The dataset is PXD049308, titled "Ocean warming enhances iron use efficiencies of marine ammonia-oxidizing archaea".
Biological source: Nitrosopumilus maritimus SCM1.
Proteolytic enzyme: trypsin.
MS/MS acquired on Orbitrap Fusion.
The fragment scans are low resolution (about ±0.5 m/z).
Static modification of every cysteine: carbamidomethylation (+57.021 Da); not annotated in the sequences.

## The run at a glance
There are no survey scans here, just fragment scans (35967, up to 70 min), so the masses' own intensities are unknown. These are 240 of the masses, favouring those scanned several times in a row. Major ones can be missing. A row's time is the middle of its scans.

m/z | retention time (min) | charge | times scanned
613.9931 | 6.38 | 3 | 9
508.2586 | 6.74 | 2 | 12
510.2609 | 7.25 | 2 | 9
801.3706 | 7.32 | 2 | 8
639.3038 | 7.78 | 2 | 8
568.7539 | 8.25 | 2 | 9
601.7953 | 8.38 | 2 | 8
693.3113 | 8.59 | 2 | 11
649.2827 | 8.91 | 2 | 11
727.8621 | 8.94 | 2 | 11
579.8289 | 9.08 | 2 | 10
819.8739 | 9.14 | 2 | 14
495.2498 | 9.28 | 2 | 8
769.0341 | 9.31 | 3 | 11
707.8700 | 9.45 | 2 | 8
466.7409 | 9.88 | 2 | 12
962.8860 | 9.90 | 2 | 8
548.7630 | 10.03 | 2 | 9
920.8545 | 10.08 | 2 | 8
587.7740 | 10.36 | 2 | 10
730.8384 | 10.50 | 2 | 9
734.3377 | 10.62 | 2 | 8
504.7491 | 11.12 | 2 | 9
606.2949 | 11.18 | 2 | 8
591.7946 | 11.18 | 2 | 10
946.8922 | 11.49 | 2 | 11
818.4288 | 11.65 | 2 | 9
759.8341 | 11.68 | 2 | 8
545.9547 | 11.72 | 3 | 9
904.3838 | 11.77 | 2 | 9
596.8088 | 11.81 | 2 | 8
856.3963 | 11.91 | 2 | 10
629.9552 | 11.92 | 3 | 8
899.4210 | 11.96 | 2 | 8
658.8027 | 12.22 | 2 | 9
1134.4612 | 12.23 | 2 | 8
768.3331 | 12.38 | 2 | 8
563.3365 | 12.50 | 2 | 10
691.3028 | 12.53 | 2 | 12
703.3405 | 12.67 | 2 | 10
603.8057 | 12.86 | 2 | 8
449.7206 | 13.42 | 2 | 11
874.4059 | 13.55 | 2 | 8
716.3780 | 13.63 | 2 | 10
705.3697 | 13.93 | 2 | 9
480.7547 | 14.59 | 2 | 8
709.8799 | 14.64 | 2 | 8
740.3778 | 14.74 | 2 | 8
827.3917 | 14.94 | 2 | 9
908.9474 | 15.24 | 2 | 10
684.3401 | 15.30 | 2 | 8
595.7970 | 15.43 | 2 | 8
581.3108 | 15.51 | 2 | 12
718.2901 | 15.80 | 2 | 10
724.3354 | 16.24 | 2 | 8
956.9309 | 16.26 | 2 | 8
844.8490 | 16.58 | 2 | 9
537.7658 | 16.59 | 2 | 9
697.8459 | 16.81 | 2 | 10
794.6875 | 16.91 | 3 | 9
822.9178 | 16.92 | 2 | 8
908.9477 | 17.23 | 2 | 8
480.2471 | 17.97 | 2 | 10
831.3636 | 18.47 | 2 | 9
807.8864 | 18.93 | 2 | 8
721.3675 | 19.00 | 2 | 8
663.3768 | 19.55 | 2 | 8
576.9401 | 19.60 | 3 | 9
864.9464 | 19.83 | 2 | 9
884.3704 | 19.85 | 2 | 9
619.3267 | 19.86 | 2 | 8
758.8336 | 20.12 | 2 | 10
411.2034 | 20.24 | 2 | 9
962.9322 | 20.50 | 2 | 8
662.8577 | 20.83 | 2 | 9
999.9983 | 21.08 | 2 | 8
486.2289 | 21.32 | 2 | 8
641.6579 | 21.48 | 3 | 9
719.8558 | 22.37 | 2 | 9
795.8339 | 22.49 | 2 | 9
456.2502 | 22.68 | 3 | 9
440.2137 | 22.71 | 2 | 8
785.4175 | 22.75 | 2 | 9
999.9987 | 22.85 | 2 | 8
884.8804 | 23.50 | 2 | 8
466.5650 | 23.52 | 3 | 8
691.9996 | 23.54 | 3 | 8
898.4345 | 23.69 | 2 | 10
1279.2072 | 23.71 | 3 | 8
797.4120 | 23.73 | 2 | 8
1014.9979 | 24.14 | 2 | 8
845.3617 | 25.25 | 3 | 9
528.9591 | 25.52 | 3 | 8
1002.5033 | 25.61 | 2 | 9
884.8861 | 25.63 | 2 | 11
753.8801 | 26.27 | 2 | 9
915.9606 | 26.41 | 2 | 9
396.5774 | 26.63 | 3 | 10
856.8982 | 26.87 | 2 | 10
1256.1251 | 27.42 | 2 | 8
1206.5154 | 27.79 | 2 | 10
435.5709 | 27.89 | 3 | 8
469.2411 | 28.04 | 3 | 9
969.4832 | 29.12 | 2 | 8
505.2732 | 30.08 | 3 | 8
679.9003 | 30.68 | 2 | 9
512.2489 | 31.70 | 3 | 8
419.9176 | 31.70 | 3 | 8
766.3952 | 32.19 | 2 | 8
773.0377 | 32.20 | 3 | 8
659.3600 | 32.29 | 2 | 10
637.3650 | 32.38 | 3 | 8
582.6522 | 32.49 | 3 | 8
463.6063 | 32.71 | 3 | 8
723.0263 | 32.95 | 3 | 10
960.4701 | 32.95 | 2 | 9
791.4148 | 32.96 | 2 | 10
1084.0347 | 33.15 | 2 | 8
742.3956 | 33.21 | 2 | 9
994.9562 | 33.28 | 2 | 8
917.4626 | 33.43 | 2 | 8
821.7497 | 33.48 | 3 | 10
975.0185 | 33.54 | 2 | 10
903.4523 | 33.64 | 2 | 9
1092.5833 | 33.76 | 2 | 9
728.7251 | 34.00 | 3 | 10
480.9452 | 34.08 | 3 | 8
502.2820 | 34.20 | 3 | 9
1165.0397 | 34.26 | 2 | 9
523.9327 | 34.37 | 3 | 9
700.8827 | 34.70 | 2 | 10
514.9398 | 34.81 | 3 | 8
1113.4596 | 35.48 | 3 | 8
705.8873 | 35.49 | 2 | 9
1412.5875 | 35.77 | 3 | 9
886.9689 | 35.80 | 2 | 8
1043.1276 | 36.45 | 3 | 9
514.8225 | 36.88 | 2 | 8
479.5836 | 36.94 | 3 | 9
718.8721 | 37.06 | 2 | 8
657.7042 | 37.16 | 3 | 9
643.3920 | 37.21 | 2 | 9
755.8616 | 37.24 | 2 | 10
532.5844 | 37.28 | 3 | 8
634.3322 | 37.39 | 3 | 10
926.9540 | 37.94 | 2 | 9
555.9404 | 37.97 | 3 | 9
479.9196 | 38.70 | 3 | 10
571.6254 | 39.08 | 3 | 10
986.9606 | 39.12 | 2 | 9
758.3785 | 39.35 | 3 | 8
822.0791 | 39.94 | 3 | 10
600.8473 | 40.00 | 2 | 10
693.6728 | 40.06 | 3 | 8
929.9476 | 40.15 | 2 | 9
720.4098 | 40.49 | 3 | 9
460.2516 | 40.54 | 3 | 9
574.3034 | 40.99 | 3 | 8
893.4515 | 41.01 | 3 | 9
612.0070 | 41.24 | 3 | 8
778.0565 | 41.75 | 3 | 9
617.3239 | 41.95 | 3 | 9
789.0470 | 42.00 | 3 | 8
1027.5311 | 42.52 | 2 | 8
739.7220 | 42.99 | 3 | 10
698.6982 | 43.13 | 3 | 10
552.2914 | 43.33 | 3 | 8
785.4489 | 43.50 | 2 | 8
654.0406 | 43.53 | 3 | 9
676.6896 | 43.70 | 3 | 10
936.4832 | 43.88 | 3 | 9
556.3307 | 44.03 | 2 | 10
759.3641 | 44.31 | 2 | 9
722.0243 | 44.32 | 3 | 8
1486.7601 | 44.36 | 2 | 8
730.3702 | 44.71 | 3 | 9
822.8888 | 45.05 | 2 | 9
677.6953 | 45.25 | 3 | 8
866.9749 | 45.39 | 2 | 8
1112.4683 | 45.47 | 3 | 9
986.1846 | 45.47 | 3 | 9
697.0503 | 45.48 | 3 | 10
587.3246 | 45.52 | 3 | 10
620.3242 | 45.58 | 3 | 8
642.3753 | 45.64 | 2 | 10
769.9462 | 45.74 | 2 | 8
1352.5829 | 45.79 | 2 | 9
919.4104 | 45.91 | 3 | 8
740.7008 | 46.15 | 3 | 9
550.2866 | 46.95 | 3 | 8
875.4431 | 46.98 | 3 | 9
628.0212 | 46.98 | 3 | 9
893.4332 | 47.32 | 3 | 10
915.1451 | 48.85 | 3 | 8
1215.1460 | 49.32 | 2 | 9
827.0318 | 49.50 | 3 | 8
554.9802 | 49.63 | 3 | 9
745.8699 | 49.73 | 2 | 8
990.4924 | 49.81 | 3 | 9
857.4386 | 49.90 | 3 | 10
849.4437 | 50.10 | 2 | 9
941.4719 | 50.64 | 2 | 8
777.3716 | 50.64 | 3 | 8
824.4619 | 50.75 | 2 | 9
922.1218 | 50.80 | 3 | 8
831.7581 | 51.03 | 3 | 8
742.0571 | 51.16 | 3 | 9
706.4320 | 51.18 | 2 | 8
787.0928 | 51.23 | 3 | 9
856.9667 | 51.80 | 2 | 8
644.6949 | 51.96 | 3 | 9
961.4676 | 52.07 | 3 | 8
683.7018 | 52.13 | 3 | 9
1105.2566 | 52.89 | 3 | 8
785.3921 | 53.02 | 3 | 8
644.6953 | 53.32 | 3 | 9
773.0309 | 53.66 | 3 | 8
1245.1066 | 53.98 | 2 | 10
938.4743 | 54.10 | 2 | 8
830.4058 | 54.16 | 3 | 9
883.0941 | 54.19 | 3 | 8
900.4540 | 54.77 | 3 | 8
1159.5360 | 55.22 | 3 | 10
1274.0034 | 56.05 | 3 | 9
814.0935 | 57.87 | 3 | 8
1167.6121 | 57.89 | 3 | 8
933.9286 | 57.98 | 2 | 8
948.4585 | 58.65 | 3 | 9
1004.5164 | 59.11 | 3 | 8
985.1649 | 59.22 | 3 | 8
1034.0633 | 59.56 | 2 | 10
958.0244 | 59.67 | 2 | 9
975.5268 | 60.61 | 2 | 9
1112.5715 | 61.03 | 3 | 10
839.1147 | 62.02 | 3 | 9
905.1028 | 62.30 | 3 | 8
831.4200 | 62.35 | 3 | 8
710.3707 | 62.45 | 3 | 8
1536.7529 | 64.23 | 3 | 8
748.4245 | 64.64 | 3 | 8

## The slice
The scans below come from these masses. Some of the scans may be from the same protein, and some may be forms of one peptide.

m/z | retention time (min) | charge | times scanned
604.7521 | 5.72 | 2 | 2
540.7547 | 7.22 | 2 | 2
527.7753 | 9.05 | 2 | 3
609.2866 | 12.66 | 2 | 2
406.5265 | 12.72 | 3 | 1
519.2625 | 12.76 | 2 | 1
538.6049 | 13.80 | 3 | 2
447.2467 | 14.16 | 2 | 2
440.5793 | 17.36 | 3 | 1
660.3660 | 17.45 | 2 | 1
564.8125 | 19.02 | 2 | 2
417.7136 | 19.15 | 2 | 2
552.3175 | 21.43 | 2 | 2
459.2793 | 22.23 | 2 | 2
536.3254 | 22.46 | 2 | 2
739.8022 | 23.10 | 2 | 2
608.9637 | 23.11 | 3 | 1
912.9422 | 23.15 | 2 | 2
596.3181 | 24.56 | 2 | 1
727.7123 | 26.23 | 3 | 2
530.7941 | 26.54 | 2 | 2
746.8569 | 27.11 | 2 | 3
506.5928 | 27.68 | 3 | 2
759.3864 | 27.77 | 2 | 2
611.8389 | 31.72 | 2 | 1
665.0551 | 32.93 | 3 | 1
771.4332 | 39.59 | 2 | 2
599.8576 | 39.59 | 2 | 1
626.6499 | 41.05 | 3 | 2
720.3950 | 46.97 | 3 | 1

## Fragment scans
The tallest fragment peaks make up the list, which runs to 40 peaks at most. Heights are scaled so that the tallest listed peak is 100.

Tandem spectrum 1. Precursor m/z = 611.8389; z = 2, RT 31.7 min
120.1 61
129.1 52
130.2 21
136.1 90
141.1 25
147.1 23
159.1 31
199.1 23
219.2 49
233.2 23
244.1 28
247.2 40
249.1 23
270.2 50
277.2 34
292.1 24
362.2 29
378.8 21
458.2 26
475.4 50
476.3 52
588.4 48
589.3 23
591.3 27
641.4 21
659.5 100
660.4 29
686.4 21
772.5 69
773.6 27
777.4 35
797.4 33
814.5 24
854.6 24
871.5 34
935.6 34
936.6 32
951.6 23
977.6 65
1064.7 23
Likeliest peptide: ASEYLALLNTK (0.99)
Peaks accounted for: 129.1 y1-H2O, 136.1 immonium Y, 141.1 b2-H2O, 147.1 y1, 159.1 b2, 270.2 b3-H2O, 362.2 y3, 458.2 y4-NH3, 475.4 y4, 588.4 y5, 589.3 y5 13C, 641.4 y6-H2O, 659.5 y6, 660.4 y6 13C, 772.5 y7, 773.6 y7 13C, 935.6 y8, 1064.7 y9

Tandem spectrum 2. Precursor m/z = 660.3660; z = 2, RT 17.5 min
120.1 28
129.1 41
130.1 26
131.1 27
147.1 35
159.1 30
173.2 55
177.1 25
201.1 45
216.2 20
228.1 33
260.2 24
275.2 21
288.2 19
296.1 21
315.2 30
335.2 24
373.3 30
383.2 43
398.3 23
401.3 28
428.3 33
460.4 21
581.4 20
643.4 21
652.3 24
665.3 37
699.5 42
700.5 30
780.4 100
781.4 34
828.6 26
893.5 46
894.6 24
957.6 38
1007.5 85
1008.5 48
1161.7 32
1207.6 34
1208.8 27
Likeliest peptide: SAGFEEPITIKK (0.99)
Peaks accounted for: 120.1 immonium F, 129.1 y1-H2O, 131.1 a2, 147.1 y1, 159.1 b2, 216.2 b3, 275.2 y2, 335.2 a4, 581.4 y10++, 652.3 p-NH3++, 699.5 y6, 828.6 y7, 957.6 y8, 1161.7 y10

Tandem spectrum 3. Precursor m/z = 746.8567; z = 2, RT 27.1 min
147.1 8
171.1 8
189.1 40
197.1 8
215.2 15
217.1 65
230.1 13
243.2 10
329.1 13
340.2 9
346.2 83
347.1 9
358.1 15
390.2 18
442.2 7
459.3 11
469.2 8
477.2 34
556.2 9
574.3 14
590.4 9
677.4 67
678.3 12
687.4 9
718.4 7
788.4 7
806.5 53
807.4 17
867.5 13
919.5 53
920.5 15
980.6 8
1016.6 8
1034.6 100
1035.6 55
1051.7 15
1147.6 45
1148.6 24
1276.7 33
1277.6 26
Likeliest peptide: SEELDLESLSGGEK (0.99)
Peaks accounted for: 147.1 y1, 189.1 a2, 217.1 b2, 329.1 b3-NH3, 346.2 b3, 390.2 y4, 442.2 b4-NH3, 459.3 b4, 477.2 y5, 556.2 b5-H2O, 574.3 b5, 590.4 y6, 677.4 y7, 678.3 y7 13C, 687.4 b6, 806.5 y8, 807.4 y8 13C, 919.5 y9, 920.5 y9 13C, 1016.6 b9, 1034.6 y10, 1035.6 y10 13C, 1147.6 y11, 1148.6 y11 13C, 1276.7 y12, 1277.6 y12 13C

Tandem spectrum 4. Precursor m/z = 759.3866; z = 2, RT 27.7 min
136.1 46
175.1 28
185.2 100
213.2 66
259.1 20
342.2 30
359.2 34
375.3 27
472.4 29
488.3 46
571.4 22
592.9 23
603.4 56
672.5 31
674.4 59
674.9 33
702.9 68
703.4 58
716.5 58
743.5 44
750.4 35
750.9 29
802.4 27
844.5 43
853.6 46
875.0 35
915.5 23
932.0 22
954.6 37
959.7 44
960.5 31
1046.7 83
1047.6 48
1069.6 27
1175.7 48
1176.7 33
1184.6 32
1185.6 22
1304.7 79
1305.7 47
Likeliest peptide: IGYDDTHIDILSR (0.99)
Peaks accounted for: 136.1 immonium Y, 175.1 y1, 375.3 y3, 488.3 y4, 592.9 y10++, 603.4 y5, 672.5 b12++, 674.4 y11++, 702.9 y12++, 716.5 y6, 750.4 p-H2O++, 802.4 b7, 853.6 y7, 915.5 b8, 954.6 y8, 1069.6 y9, 1184.6 y10, 1185.6 y10 13C

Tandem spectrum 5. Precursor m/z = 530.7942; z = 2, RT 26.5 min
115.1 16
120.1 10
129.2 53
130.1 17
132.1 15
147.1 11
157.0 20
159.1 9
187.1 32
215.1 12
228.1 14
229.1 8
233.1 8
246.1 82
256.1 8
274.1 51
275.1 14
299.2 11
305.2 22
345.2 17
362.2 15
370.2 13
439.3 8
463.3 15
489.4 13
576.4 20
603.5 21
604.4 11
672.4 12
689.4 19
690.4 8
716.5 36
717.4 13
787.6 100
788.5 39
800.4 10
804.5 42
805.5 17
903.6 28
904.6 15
Likeliest peptide: SWALNAISAK (0.99)
Peaks accounted for: 129.2 y1-H2O, 147.1 y1, 159.1 immonium W, 246.1 a2, 256.1 b2-H2O, 274.1 b2, 305.2 y3, 345.2 b3, 489.4 y5, 603.5 y6, 716.5 y7, 717.4 y7 13C, 787.6 y8, 788.5 y8 13C

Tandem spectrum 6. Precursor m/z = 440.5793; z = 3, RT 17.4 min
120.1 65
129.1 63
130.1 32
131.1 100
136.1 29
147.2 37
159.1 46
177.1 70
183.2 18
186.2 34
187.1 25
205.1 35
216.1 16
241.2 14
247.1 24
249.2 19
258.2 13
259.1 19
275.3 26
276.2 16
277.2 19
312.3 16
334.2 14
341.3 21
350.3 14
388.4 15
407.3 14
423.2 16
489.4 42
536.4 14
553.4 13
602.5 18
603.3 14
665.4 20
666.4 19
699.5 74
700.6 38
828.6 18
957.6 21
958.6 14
Same neutral mass as scan 2, at another charge and at about the same time. The peaks in common include scan 2's b2, b3, y1, y2, y6, y7 and y8.
Likeliest peptide: SAGFEEPITIKK (0.99)
Peaks accounted for: 120.1 immonium F, 129.1 y1-H2O, 131.1 a2, 147.2 y1, 159.1 b2, 216.1 b3, 258.2 y2-NH3, 275.3 y2, 277.2 y7+++, 341.3 y6-H2O++, 350.3 y6++, 388.4 y3, 407.3 b8-H2O++, 489.4 y4, 602.5 y5, 699.5 y6, 700.6 y6 13C, 828.6 y7, 957.6 y8, 958.6 y8 13C

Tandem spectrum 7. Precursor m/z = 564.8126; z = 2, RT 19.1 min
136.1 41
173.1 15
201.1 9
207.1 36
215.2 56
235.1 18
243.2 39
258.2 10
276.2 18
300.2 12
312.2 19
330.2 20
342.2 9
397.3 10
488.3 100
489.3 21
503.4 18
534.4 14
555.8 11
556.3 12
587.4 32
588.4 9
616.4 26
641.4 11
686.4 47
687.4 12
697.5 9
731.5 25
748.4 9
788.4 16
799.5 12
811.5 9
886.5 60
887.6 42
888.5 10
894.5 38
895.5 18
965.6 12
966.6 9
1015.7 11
Likeliest peptide: LESIVVPDEK (0.99)
Peaks accounted for: 215.2 a2, 243.2 b2, 258.2 y2-H2O, 276.2 y2, 312.2 b3-H2O, 330.2 b3, 488.3 y4, 489.3 y4 13C, 555.8 p-H2O++, 587.4 y5, 588.4 y5 13C, 641.4 b6, 686.4 y6, 687.4 y6 13C, 799.5 y7, 886.5 y8, 887.6 y8 13C, 1015.7 y9

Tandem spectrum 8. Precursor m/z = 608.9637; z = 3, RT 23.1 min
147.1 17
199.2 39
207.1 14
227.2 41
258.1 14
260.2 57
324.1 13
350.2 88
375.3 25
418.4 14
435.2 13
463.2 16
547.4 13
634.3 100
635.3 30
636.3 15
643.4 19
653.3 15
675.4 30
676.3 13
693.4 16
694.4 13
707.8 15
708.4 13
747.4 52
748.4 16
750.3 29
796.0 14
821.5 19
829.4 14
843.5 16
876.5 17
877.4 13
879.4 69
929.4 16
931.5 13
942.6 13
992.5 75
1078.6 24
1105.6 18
Likeliest peptide: EAIHEIQQEISENER (0.99)
Peaks accounted for: 418.4 y3, 547.4 y4, 634.3 y5, 635.3 y5 13C, 675.4 b6-H2O, 676.3 b6-H2O 13C, 693.4 b6, 747.4 y6, 748.4 y6 13C, 821.5 b7, 876.5 y7, 931.5 b8-H2O, 1078.6 b9

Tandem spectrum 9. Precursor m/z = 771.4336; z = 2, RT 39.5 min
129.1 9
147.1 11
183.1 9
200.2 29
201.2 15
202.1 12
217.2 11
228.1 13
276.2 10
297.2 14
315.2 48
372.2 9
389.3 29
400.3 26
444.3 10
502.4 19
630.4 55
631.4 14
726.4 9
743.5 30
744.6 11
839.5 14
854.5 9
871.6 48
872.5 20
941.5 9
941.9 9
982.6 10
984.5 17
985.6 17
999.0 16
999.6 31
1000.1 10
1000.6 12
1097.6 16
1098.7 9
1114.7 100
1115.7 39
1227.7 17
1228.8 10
Likeliest peptide: LSNIDQQIGAILEK (0.99)
Peaks accounted for: 129.1 y1-H2O, 147.1 y1, 183.1 b2-H2O, 201.2 b2, 276.2 y2, 297.2 b3-H2O, 315.2 b3, 372.2 y3-NH3 or y7++, 389.3 y3, 400.3 a4, 502.4 y4, 630.4 y6, 631.4 y6 13C, 726.4 y7-NH3, 743.5 y7, 744.6 y7 13C, 854.5 y8-NH3, 871.6 y8, 872.5 y8 13C, 941.5 a9, 982.6 y9-NH3, 999.6 y9, 1097.6 y10-NH3, 1098.7 y10-NH3 13C, 1114.7 y10, 1115.7 y10 13C, 1227.7 y11, 1228.8 y11 13C

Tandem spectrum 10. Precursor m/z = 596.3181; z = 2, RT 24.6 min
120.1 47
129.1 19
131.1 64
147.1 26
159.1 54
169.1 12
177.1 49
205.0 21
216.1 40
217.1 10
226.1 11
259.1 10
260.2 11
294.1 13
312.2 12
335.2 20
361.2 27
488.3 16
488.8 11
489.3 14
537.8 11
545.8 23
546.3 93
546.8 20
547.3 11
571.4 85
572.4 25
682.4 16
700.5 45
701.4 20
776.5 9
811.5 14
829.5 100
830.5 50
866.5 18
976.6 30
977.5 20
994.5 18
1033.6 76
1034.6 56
Against scan 6, this peptide measures about 128.09 Da lighter. Recurring here: that scan's b2, b3 and y1. Shifted by that mass: scan 6's y3 to 260.2 (y2 here), y4 to 361.2 (y3 here), y6 to 571.4 (y5 here), y7 to 700.5 (y6 here), y8 to 829.5 (y7 here).
Likeliest peptide: SAGFEEPITIK (0.99)
Peaks accounted for: 120.1 immonium F, 129.1 y1-H2O, 131.1 a2, 147.1 y1, 159.1 b2, 216.1 b3, 260.2 y2, 335.2 a4, 361.2 y3, 488.8 y8++, 571.4 y5, 572.4 y5 13C, 682.4 y6-H2O, 700.5 y6, 701.4 y6 13C, 811.5 y7-H2O, 829.5 y7, 830.5 y7 13C, 976.6 y8, 977.5 y8 13C, 1033.6 y9, 1034.6 y9 13C

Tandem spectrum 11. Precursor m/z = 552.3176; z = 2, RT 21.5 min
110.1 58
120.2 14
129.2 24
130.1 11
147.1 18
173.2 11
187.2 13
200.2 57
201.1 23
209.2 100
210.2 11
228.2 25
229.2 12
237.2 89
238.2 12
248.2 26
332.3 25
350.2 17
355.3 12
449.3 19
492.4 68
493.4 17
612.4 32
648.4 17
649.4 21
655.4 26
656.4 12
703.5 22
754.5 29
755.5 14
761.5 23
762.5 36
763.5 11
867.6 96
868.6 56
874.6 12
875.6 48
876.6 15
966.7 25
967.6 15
Likeliest peptide: HVIVYPFTK (0.99)
Peaks accounted for: 120.2 immonium F, 129.2 y1-H2O, 147.1 y1, 209.2 a2, 237.2 b2, 248.2 y2, 332.3 b3-H2O, 350.2 b3, 355.3 b6++, 449.3 b4, 492.4 y4, 493.4 y4 13C, 612.4 b5, 655.4 y5, 656.4 y5 13C, 754.5 y6, 755.5 y6 13C, 867.6 y7, 868.6 y7 13C, 966.7 y8, 967.6 y8 13C

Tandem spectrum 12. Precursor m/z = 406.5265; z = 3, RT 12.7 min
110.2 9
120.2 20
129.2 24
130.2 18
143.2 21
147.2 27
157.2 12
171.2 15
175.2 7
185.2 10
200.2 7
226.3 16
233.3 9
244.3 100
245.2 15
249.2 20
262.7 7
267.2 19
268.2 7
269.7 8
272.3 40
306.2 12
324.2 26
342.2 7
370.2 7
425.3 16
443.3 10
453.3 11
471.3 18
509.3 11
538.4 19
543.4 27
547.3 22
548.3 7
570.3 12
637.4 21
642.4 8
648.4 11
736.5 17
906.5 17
Likeliest peptide: EHGFVTGMDPK (0.99)
Peaks accounted for: 110.2 immonium H, 120.2 immonium F, 129.2 y1-H2O, 147.2 y1, 226.3 y2-H2O, 244.3 y2, 249.2 b2-H2O, 267.2 b2, 306.2 b3-H2O, 324.2 b3, 342.2 y3-NH3, 443.3 a4, 453.3 b4-H2O, 471.3 b4, 547.3 y5, 548.3 y5 13C, 570.3 b5, 648.4 y6

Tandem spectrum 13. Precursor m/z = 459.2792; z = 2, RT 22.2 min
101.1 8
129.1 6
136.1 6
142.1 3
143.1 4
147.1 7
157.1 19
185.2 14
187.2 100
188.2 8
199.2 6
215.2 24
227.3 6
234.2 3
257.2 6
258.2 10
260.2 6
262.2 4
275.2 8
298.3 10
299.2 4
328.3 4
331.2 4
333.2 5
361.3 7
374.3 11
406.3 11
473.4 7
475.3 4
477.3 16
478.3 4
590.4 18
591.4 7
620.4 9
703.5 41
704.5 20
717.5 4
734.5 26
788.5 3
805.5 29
Likeliest peptide: TILLAMQK (0.99)
Peaks accounted for: 129.1 y1-H2O, 147.1 y1, 187.2 a2, 215.2 b2, 257.2 y2-H2O, 258.2 y2-NH3, 275.2 y2, 328.3 b3, 406.3 y3, 477.3 y4, 478.3 y4 13C, 590.4 y5, 591.4 y5 13C, 703.5 y6, 704.5 y6 13C

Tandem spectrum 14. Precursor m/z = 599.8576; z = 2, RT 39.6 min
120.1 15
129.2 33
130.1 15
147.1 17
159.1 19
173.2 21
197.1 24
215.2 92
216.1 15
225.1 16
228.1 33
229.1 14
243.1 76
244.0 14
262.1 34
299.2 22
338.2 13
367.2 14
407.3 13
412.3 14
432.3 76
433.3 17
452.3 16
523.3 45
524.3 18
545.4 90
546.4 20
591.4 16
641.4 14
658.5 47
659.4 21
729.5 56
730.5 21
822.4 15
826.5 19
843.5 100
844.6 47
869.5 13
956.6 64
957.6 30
Likeliest peptide: ELLNAIIGIDK (0.99)
Peaks accounted for: 129.2 y1-H2O, 147.1 y1, 215.2 a2, 225.1 b2-H2O, 243.1 b2, 262.1 y2, 338.2 b3-H2O, 432.3 y4, 433.3 y4 13C, 452.3 b4-H2O, 523.3 b5-H2O, 545.4 y5, 546.4 y5 13C, 641.4 y6-NH3, 658.5 y6, 659.4 y6 13C, 729.5 y7, 730.5 y7 13C, 826.5 y8-NH3, 843.5 y8, 844.6 y8 13C, 956.6 y9, 957.6 y9 13C

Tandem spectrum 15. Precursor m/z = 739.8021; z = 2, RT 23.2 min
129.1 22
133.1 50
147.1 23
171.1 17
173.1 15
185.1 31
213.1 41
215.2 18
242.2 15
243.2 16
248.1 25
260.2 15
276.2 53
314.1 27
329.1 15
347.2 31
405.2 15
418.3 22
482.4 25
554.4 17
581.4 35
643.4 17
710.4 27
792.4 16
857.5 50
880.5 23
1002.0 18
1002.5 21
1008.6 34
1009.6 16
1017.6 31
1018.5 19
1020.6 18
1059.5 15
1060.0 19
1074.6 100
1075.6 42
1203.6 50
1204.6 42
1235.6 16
Likeliest peptide: DCEGCFEYASLK (0.99)
Peaks accounted for: 129.1 y1-H2O, 147.1 y1, 242.2 y2-H2O, 243.2 y2-NH3, 248.1 a2, 260.2 y2, 276.2 b2, 347.2 y3, 405.2 b3, 418.3 y4, 581.4 y5, 710.4 y6, 857.5 y7, 1017.6 y8, 1018.5 y8 13C, 1074.6 y9, 1075.6 y9 13C, 1203.6 y10, 1204.6 y10 13C

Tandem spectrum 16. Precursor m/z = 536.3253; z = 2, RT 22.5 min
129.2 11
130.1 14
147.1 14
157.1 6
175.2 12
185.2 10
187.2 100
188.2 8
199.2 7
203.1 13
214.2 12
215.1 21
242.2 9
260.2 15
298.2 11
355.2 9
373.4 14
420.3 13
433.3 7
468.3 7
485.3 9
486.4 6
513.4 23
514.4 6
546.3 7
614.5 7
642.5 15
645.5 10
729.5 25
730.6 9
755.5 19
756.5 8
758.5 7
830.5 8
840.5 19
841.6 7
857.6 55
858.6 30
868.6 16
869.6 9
Likeliest peptide: TLQDQIILK (0.99)
Peaks accounted for: 129.2 y1-H2O, 130.1 y1-NH3, 147.1 y1, 187.2 a2, 215.1 b2, 242.2 y2-H2O, 260.2 y2, 373.4 y3, 468.3 y4-H2O, 614.5 y5, 729.5 y6, 730.6 y6 13C, 840.5 y7-NH3, 841.6 y7-NH3 13C, 857.6 y7, 858.6 y7 13C

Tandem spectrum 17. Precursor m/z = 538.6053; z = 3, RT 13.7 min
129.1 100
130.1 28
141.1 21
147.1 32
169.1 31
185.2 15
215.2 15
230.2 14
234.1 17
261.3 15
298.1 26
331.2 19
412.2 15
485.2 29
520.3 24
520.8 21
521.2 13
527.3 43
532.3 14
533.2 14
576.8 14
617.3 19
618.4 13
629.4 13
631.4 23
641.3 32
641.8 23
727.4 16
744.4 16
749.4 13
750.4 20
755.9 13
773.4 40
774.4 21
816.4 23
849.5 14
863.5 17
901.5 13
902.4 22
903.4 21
Likeliest peptide: RQEIMDEHIEVSK (0.99)
Peaks accounted for: 129.1 a1 or y1-H2O, 147.1 y1, 234.1 y2, 412.2 y7-H2O++, 520.3 b8++, 527.3 b4, 576.8 b9++, 641.3 b10++, 773.4 b6, 774.4 b6 13C, 902.4 b7

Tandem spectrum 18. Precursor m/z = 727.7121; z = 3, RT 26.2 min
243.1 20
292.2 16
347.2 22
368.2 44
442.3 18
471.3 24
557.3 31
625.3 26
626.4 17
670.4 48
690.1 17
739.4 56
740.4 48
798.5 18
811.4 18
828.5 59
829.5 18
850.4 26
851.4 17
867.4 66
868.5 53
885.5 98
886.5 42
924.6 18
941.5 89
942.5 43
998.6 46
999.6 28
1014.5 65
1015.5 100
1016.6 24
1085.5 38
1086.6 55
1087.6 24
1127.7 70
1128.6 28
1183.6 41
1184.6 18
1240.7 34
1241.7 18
Likeliest peptide: IPSTNNSNLIEISQIDSHAK (0.99)
Peaks accounted for: 442.3 y4, 471.3 b9++, 557.3 y5, 670.4 y6, 690.1 y19+++, 798.5 y7, 811.4 b8-NH3, 828.5 b8, 829.5 b8 13C, 885.5 y8, 886.5 y8 13C, 924.6 b9-NH3, 941.5 b9, 942.5 b9 13C, 998.6 y9, 999.6 y9 13C, 1127.7 y10, 1128.6 y10 13C, 1183.6 b11, 1184.6 b11 13C, 1240.7 y11, 1241.7 y11 13C

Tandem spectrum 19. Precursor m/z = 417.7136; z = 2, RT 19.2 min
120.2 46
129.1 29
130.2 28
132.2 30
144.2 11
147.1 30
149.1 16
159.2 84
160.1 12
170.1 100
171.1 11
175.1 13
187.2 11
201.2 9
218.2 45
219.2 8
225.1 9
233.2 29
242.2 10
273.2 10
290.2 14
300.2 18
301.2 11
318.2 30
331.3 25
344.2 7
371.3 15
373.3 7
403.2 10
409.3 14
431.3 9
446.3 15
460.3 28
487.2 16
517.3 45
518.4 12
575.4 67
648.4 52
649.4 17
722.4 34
Likeliest peptide: WMADLAK (0.99)
Peaks accounted for: 129.1 y1-H2O, 147.1 y1, 201.2 y2-NH3, 218.2 y2, 290.2 a2, 300.2 b2-H2O, 318.2 b2, 331.3 y3, 371.3 b3-H2O, 446.3 y4, 517.3 y5, 518.4 y5 13C, 648.4 y6, 649.4 y6 13C

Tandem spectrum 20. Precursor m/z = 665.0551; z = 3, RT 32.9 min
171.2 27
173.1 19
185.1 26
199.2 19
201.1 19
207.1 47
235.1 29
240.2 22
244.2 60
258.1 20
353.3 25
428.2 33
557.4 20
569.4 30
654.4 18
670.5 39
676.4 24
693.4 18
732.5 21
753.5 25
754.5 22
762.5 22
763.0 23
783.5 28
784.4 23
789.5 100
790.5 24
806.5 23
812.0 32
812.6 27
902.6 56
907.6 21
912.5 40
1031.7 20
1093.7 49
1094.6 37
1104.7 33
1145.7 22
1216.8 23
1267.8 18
Likeliest peptide: VASIVQQGELNAIINAKPK (0.99)
Peaks accounted for: 171.2 b2, 240.2 b3-H2O, 244.2 y2, 258.1 b3, 353.3 b4-H2O, 557.4 y5, 670.5 y6, 753.5 y14-H2O++, 762.5 y14++, 783.5 b8 or y7, 912.5 b9, 1267.8 y12

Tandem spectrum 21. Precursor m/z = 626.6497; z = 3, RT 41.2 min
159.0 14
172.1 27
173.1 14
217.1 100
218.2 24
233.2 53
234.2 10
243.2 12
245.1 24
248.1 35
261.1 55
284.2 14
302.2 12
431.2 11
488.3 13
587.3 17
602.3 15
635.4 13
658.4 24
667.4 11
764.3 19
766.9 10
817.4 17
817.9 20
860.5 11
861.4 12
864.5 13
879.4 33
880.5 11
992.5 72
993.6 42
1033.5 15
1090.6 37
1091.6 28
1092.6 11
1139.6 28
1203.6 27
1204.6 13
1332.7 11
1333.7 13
Likeliest peptide: MITSIELGDFLAHSDTK (0.99)
Peaks accounted for: 217.1 a2, 245.1 b2, 248.1 y2, 587.3 y5, 658.4 y6, 766.9 y14++, 817.4 y15++, 1033.5 y9, 1090.6 y10, 1091.6 y10 13C, 1203.6 y11, 1204.6 y11 13C, 1332.7 y12

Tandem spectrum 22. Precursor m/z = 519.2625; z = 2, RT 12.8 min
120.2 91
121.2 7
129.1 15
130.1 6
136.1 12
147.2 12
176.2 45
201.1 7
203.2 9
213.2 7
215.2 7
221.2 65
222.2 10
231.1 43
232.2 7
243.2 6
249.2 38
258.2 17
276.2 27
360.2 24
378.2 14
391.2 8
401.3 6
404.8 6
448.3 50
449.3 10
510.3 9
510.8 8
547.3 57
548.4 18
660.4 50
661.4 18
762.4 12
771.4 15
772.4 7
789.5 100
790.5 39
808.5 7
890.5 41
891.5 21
Likeliest peptide: FTEIVGDEK (0.99)
Peaks accounted for: 129.1 y1-H2O, 147.2 y1, 221.2 a2, 231.1 b2-H2O, 249.2 b2, 258.2 y2-H2O, 276.2 y2, 360.2 b3-H2O, 378.2 b3, 391.2 y3, 448.3 y4, 449.3 y4 13C, 510.3 p-H2O++, 547.3 y5, 548.4 y5 13C, 660.4 y6, 661.4 y6 13C, 762.4 b7, 771.4 y7-H2O, 789.5 y7, 790.5 y7 13C, 890.5 y8, 891.5 b8

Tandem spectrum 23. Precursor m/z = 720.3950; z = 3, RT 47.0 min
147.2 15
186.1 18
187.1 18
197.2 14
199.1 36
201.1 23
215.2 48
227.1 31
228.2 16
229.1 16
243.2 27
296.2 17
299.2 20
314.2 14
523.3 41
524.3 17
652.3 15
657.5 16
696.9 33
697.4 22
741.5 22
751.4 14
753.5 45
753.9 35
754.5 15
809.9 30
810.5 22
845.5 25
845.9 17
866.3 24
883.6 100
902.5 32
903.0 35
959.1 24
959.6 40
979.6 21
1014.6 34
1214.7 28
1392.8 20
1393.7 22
Relative to scan 14, this peptide measures about 960.46 Da heavier. Shared peaks include that scan's b2 and y1. Moved by the same mass: scan 14's y4 to 1392.8 (y13 here).
Likeliest peptide: ELLNAIIGIDKLDVASESMK (0.99)
Peaks accounted for: 147.2 y1, 215.2 a2, 243.2 b2, 523.3 b5-H2O, 524.3 b5-H2O 13C, 652.3 y6, 696.9 y13++, 751.4 y7, 753.5 y14++, 809.9 y15++, 845.5 y16++, 866.3 y8, 902.5 y17++, 959.1 y18++, 979.6 y9, 1392.8 y13, 1393.7 y13 13C

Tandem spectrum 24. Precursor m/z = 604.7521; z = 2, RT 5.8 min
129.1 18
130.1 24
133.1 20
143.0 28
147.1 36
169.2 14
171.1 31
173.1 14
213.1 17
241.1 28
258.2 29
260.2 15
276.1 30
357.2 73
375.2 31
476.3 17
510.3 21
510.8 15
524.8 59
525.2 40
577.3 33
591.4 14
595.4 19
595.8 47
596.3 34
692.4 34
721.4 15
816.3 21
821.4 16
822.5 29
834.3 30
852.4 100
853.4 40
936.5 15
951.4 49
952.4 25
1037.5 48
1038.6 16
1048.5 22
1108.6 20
Likeliest peptide: CPVCDSDVEK (0.99)
Peaks accounted for: 129.1 y1-H2O, 130.1 y1-NH3, 133.1 a1, 147.1 y1, 241.1 b2-NH3, 258.2 b2, 276.1 y2, 357.2 b3, 375.2 y3, 476.3 y8++, 524.8 y9++, 577.3 y5, 595.8 p-H2O++, 692.4 y6, 816.3 b7-H2O, 834.3 b7, 852.4 y7, 853.4 y7 13C, 951.4 y8, 952.4 y8 13C, 1048.5 y9

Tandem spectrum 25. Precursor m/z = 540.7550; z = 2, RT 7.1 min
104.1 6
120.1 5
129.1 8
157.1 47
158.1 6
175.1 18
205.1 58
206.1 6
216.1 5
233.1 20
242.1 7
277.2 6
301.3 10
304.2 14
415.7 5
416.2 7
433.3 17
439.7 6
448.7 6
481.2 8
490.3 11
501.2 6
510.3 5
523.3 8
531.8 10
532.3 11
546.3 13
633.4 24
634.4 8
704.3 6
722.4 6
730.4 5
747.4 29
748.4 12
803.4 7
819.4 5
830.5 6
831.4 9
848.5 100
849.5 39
Likeliest peptide: TMTNSIEER (0.99)
Peaks accounted for: 104.1 immonium M, 157.1 y1-H2O, 175.1 y1, 205.1 a2, 216.1 b2-NH3, 233.1 b2, 304.2 y2, 415.7 y7-H2O++, 416.2 y3-NH3, 433.3 y3, 481.2 y8-H2O++, 490.3 y8++, 531.8 p-H2O++, 546.3 y4, 633.4 y5, 634.4 y5 13C, 730.4 y6-NH3, 747.4 y6, 748.4 y6 13C, 830.5 y7-H2O, 831.4 y7-NH3, 848.5 y7, 849.5 y7 13C

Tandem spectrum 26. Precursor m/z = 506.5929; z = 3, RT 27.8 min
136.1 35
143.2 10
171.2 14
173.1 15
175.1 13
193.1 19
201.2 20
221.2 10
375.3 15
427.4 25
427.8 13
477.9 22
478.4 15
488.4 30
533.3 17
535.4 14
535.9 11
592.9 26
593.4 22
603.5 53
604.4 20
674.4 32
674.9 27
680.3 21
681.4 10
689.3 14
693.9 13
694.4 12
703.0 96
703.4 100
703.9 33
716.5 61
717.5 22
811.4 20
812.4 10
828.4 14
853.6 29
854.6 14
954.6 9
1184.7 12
The same neutral mass as scan 4, in a different charge state and at about the same time. The peaks in common include scan 4's y5, y6, y7, y8, y10, y10++, y11++ and y12++.
Likeliest peptide: IGYDDTHIDILSR (0.99)
Peaks accounted for: 136.1 immonium Y, 143.2 a2, 171.2 b2, 175.1 y1, 375.3 y3, 427.4 y7++, 477.9 y8++, 488.4 y4, 535.4 y9++, 592.9 y10++, 603.5 y5, 604.4 y5 13C, 674.4 y11++, 693.9 y12-H2O++, 703.0 y12++, 716.5 y6, 717.5 y6 13C, 853.6 y7, 854.6 y7 13C, 954.6 y8, 1184.7 y10

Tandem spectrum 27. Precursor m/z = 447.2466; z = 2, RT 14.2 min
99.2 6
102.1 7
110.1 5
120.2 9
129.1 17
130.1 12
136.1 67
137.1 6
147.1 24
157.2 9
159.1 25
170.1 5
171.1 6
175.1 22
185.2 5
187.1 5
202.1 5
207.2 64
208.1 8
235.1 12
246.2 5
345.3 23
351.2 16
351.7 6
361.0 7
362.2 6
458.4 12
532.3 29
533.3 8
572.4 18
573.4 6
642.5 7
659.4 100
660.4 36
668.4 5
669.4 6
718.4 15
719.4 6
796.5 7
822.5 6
Likeliest peptide: AYSNLGLR (0.99)
Peaks accounted for: 136.1 immonium Y, 157.2 y1-H2O, 175.1 y1, 207.2 a2, 235.1 b2, 345.3 y3, 458.4 y4, 532.3 b5-NH3, 533.3 b5-NH3 13C, 572.4 y5, 573.4 y5 13C, 642.5 y6-NH3, 659.4 y6, 660.4 y6 13C, 719.4 b7, 822.5 y7

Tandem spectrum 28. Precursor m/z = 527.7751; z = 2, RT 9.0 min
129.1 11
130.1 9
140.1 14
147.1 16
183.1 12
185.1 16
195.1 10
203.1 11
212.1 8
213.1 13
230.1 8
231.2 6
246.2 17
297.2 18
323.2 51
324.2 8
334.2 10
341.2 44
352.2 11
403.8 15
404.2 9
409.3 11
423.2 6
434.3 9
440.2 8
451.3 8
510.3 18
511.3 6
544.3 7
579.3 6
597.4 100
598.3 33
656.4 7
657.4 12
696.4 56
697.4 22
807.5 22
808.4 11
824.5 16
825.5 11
Likeliest peptide: ETQVSTYVK (0.99)
Peaks accounted for: 129.1 y1-H2O, 147.1 y1, 203.1 a2, 213.1 b2-H2O, 231.2 b2, 246.2 y2, 341.2 b3-H2O, 409.3 y3, 440.2 b4-H2O, 510.3 y4, 511.3 y4 13C, 579.3 y5-H2O, 597.4 y5, 598.3 y5 13C, 696.4 y6, 697.4 y6 13C, 807.5 y7-NH3, 808.4 y7-NH3 13C, 824.5 y7, 825.5 y7 13C

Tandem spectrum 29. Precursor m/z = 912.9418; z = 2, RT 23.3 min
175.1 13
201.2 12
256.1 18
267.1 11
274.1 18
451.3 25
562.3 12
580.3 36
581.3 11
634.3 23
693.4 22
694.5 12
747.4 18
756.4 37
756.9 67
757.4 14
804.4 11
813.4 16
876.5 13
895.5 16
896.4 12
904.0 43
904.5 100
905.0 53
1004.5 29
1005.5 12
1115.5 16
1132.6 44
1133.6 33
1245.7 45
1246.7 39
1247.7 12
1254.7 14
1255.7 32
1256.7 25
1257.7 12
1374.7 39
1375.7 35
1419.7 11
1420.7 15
Same neutral mass as scan 8, in a different charge state and at about the same time. The peaks in common include scan 8's b6, y5, y6 and y7.
Likeliest peptide: EAIHEIQQEISENER (0.99)
Peaks accounted for: 175.1 y1, 201.2 b2, 451.3 b4, 562.3 b5-H2O, 580.3 b5, 581.3 b5 13C, 634.3 y5, 693.4 b6, 694.5 b6 13C, 747.4 y6, 756.4 y12++, 804.4 b7-NH3, 876.5 y7, 904.0 p-H2O++, 1004.5 y8, 1005.5 y8 13C, 1115.5 y9-NH3, 1132.6 y9, 1133.6 y9 13C, 1245.7 y10, 1246.7 y10 13C, 1374.7 y11, 1375.7 y11 13C

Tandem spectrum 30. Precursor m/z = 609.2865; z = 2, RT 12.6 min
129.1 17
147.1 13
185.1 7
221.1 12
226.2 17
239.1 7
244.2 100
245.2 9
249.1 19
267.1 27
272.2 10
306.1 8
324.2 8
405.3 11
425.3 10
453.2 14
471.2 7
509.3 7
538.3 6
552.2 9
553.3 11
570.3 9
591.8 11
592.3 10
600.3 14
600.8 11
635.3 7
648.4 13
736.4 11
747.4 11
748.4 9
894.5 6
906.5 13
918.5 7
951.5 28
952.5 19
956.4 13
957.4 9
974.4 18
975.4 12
The same neutral mass as scan 12, in a different charge state and at about the same time. The peaks in common include that scan's b2, b3, b4, b5, y1, y2 and y6.
Likeliest peptide: EHGFVTGMDPK (0.99)
Peaks accounted for: 129.1 y1-H2O, 147.1 y1, 226.2 y2-H2O, 239.1 a2, 244.2 y2, 249.1 b2-H2O, 267.1 b2, 306.1 b3-H2O, 324.2 b3, 453.2 b4-H2O, 471.2 b4, 552.2 b5-H2O, 570.3 b5, 600.3 p-H2O++, 648.4 y6, 747.4 y7, 894.5 y8, 951.5 y9, 952.5 y9 13C, 956.4 b9-H2O, 957.4 b9-H2O 13C, 974.4 b9, 975.4 b9 13C

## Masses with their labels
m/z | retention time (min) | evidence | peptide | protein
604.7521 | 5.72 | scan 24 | CPVCDSDVEK | SMC domain protein (A9A1G2)
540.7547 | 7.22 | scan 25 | TMTNSIEER | Copper resistance protein D domain-containing protein (A9A2V3)
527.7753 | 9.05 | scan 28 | ETQVSTYVK | Chlorite dismutase (A9A1Z8)
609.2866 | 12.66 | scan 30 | EHGFVTGMDPK | Chlorite dismutase (A9A1Z8)
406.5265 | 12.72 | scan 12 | EHGFVTGMDPK | Chlorite dismutase (A9A1Z8)
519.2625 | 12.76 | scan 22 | FTEIVGDEK | SMC domain protein (A9A1G2)
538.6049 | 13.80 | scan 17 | RQEIMDEHIEVSK | Chlorite dismutase (A9A1Z8)
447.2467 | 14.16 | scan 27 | AYSNLGLR | Chlorite dismutase (A9A1Z8)
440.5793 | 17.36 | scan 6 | SAGFEEPITIKK | nadK
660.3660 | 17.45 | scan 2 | SAGFEEPITIKK | nadK
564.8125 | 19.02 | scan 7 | LESIVVPDEK | nadK
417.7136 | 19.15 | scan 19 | WMADLAK | Chlorite dismutase (A9A1Z8)
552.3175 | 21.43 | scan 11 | HVIVYPFTK | Chlorite dismutase (A9A1Z8)
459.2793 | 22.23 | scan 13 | TILLAMQK | dTDP-glucose 4,6-dehydratase (A9A1Q4)
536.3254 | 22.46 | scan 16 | TLQDQIILK | SMC domain protein (A9A1G2)
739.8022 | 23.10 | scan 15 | DCEGCFEYASLK | SMC domain protein (A9A1G2)
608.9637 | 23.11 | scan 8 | EAIHEIQQEISENER | SMC domain protein (A9A1G2)
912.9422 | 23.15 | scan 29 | EAIHEIQQEISENER | SMC domain protein (A9A1G2)
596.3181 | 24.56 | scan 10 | SAGFEEPITIK | nadK
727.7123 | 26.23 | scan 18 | IPSTNNSNLIEISQIDSHAK | SMC domain protein (A9A1G2)
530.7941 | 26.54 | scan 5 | SWALNAISAK | SMC domain protein (A9A1G2)
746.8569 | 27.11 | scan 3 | SEELDLESLSGGEK | SMC domain protein (A9A1G2)
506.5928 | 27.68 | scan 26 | IGYDDTHIDILSR | SMC domain protein (A9A1G2)
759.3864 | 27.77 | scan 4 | IGYDDTHIDILSR | SMC domain protein (A9A1G2)
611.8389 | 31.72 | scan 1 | ASEYLALLNTK | SMC domain protein (A9A1G2)
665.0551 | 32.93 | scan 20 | VASIVQQGELNAIINAKPK | SMC domain protein (A9A1G2)
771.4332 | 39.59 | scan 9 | LSNIDQQIGAILEK | SMC domain protein (A9A1G2)
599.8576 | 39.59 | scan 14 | ELLNAIIGIDK | SMC domain protein (A9A1G2)
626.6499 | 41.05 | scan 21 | MITSIELGDFLAHSDTK | SMC domain protein (A9A1G2)
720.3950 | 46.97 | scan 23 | ELLNAIIGIDKLDVASESMK | SMC domain protein (A9A1G2)

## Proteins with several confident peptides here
- Scans 1, 3, 4, 5, 8, 9, 14, 15, 16, 18, 20, 21, 22, 23, 24, 26 and 29: 15 peptides of SMC domain protein (Nmar_1245, A9A1G2). These scans cover residues 1-17, 95-103, 135-153, 157-176, 190-202, 265-279, 283-294, 342-351, 367-375, 431-450, 485-498, 546-566 and 587-600 of its 693 residues.
- Scans 2, 6, 7 and 10: 3 peptides of NAD kinase (nadK, A9A5D7). These scans cover residues 215-224 and 244-255 of its 278 residues.
- Scans 11, 12, 17, 19, 27, 28 and 30: 6 peptides of Chlorite dismutase (Nmar_0515, A9A1Z8). These scans cover residues 23-29, 49-56, 111-121, 123-131, 143-155 and 196-204 of its 225 residues.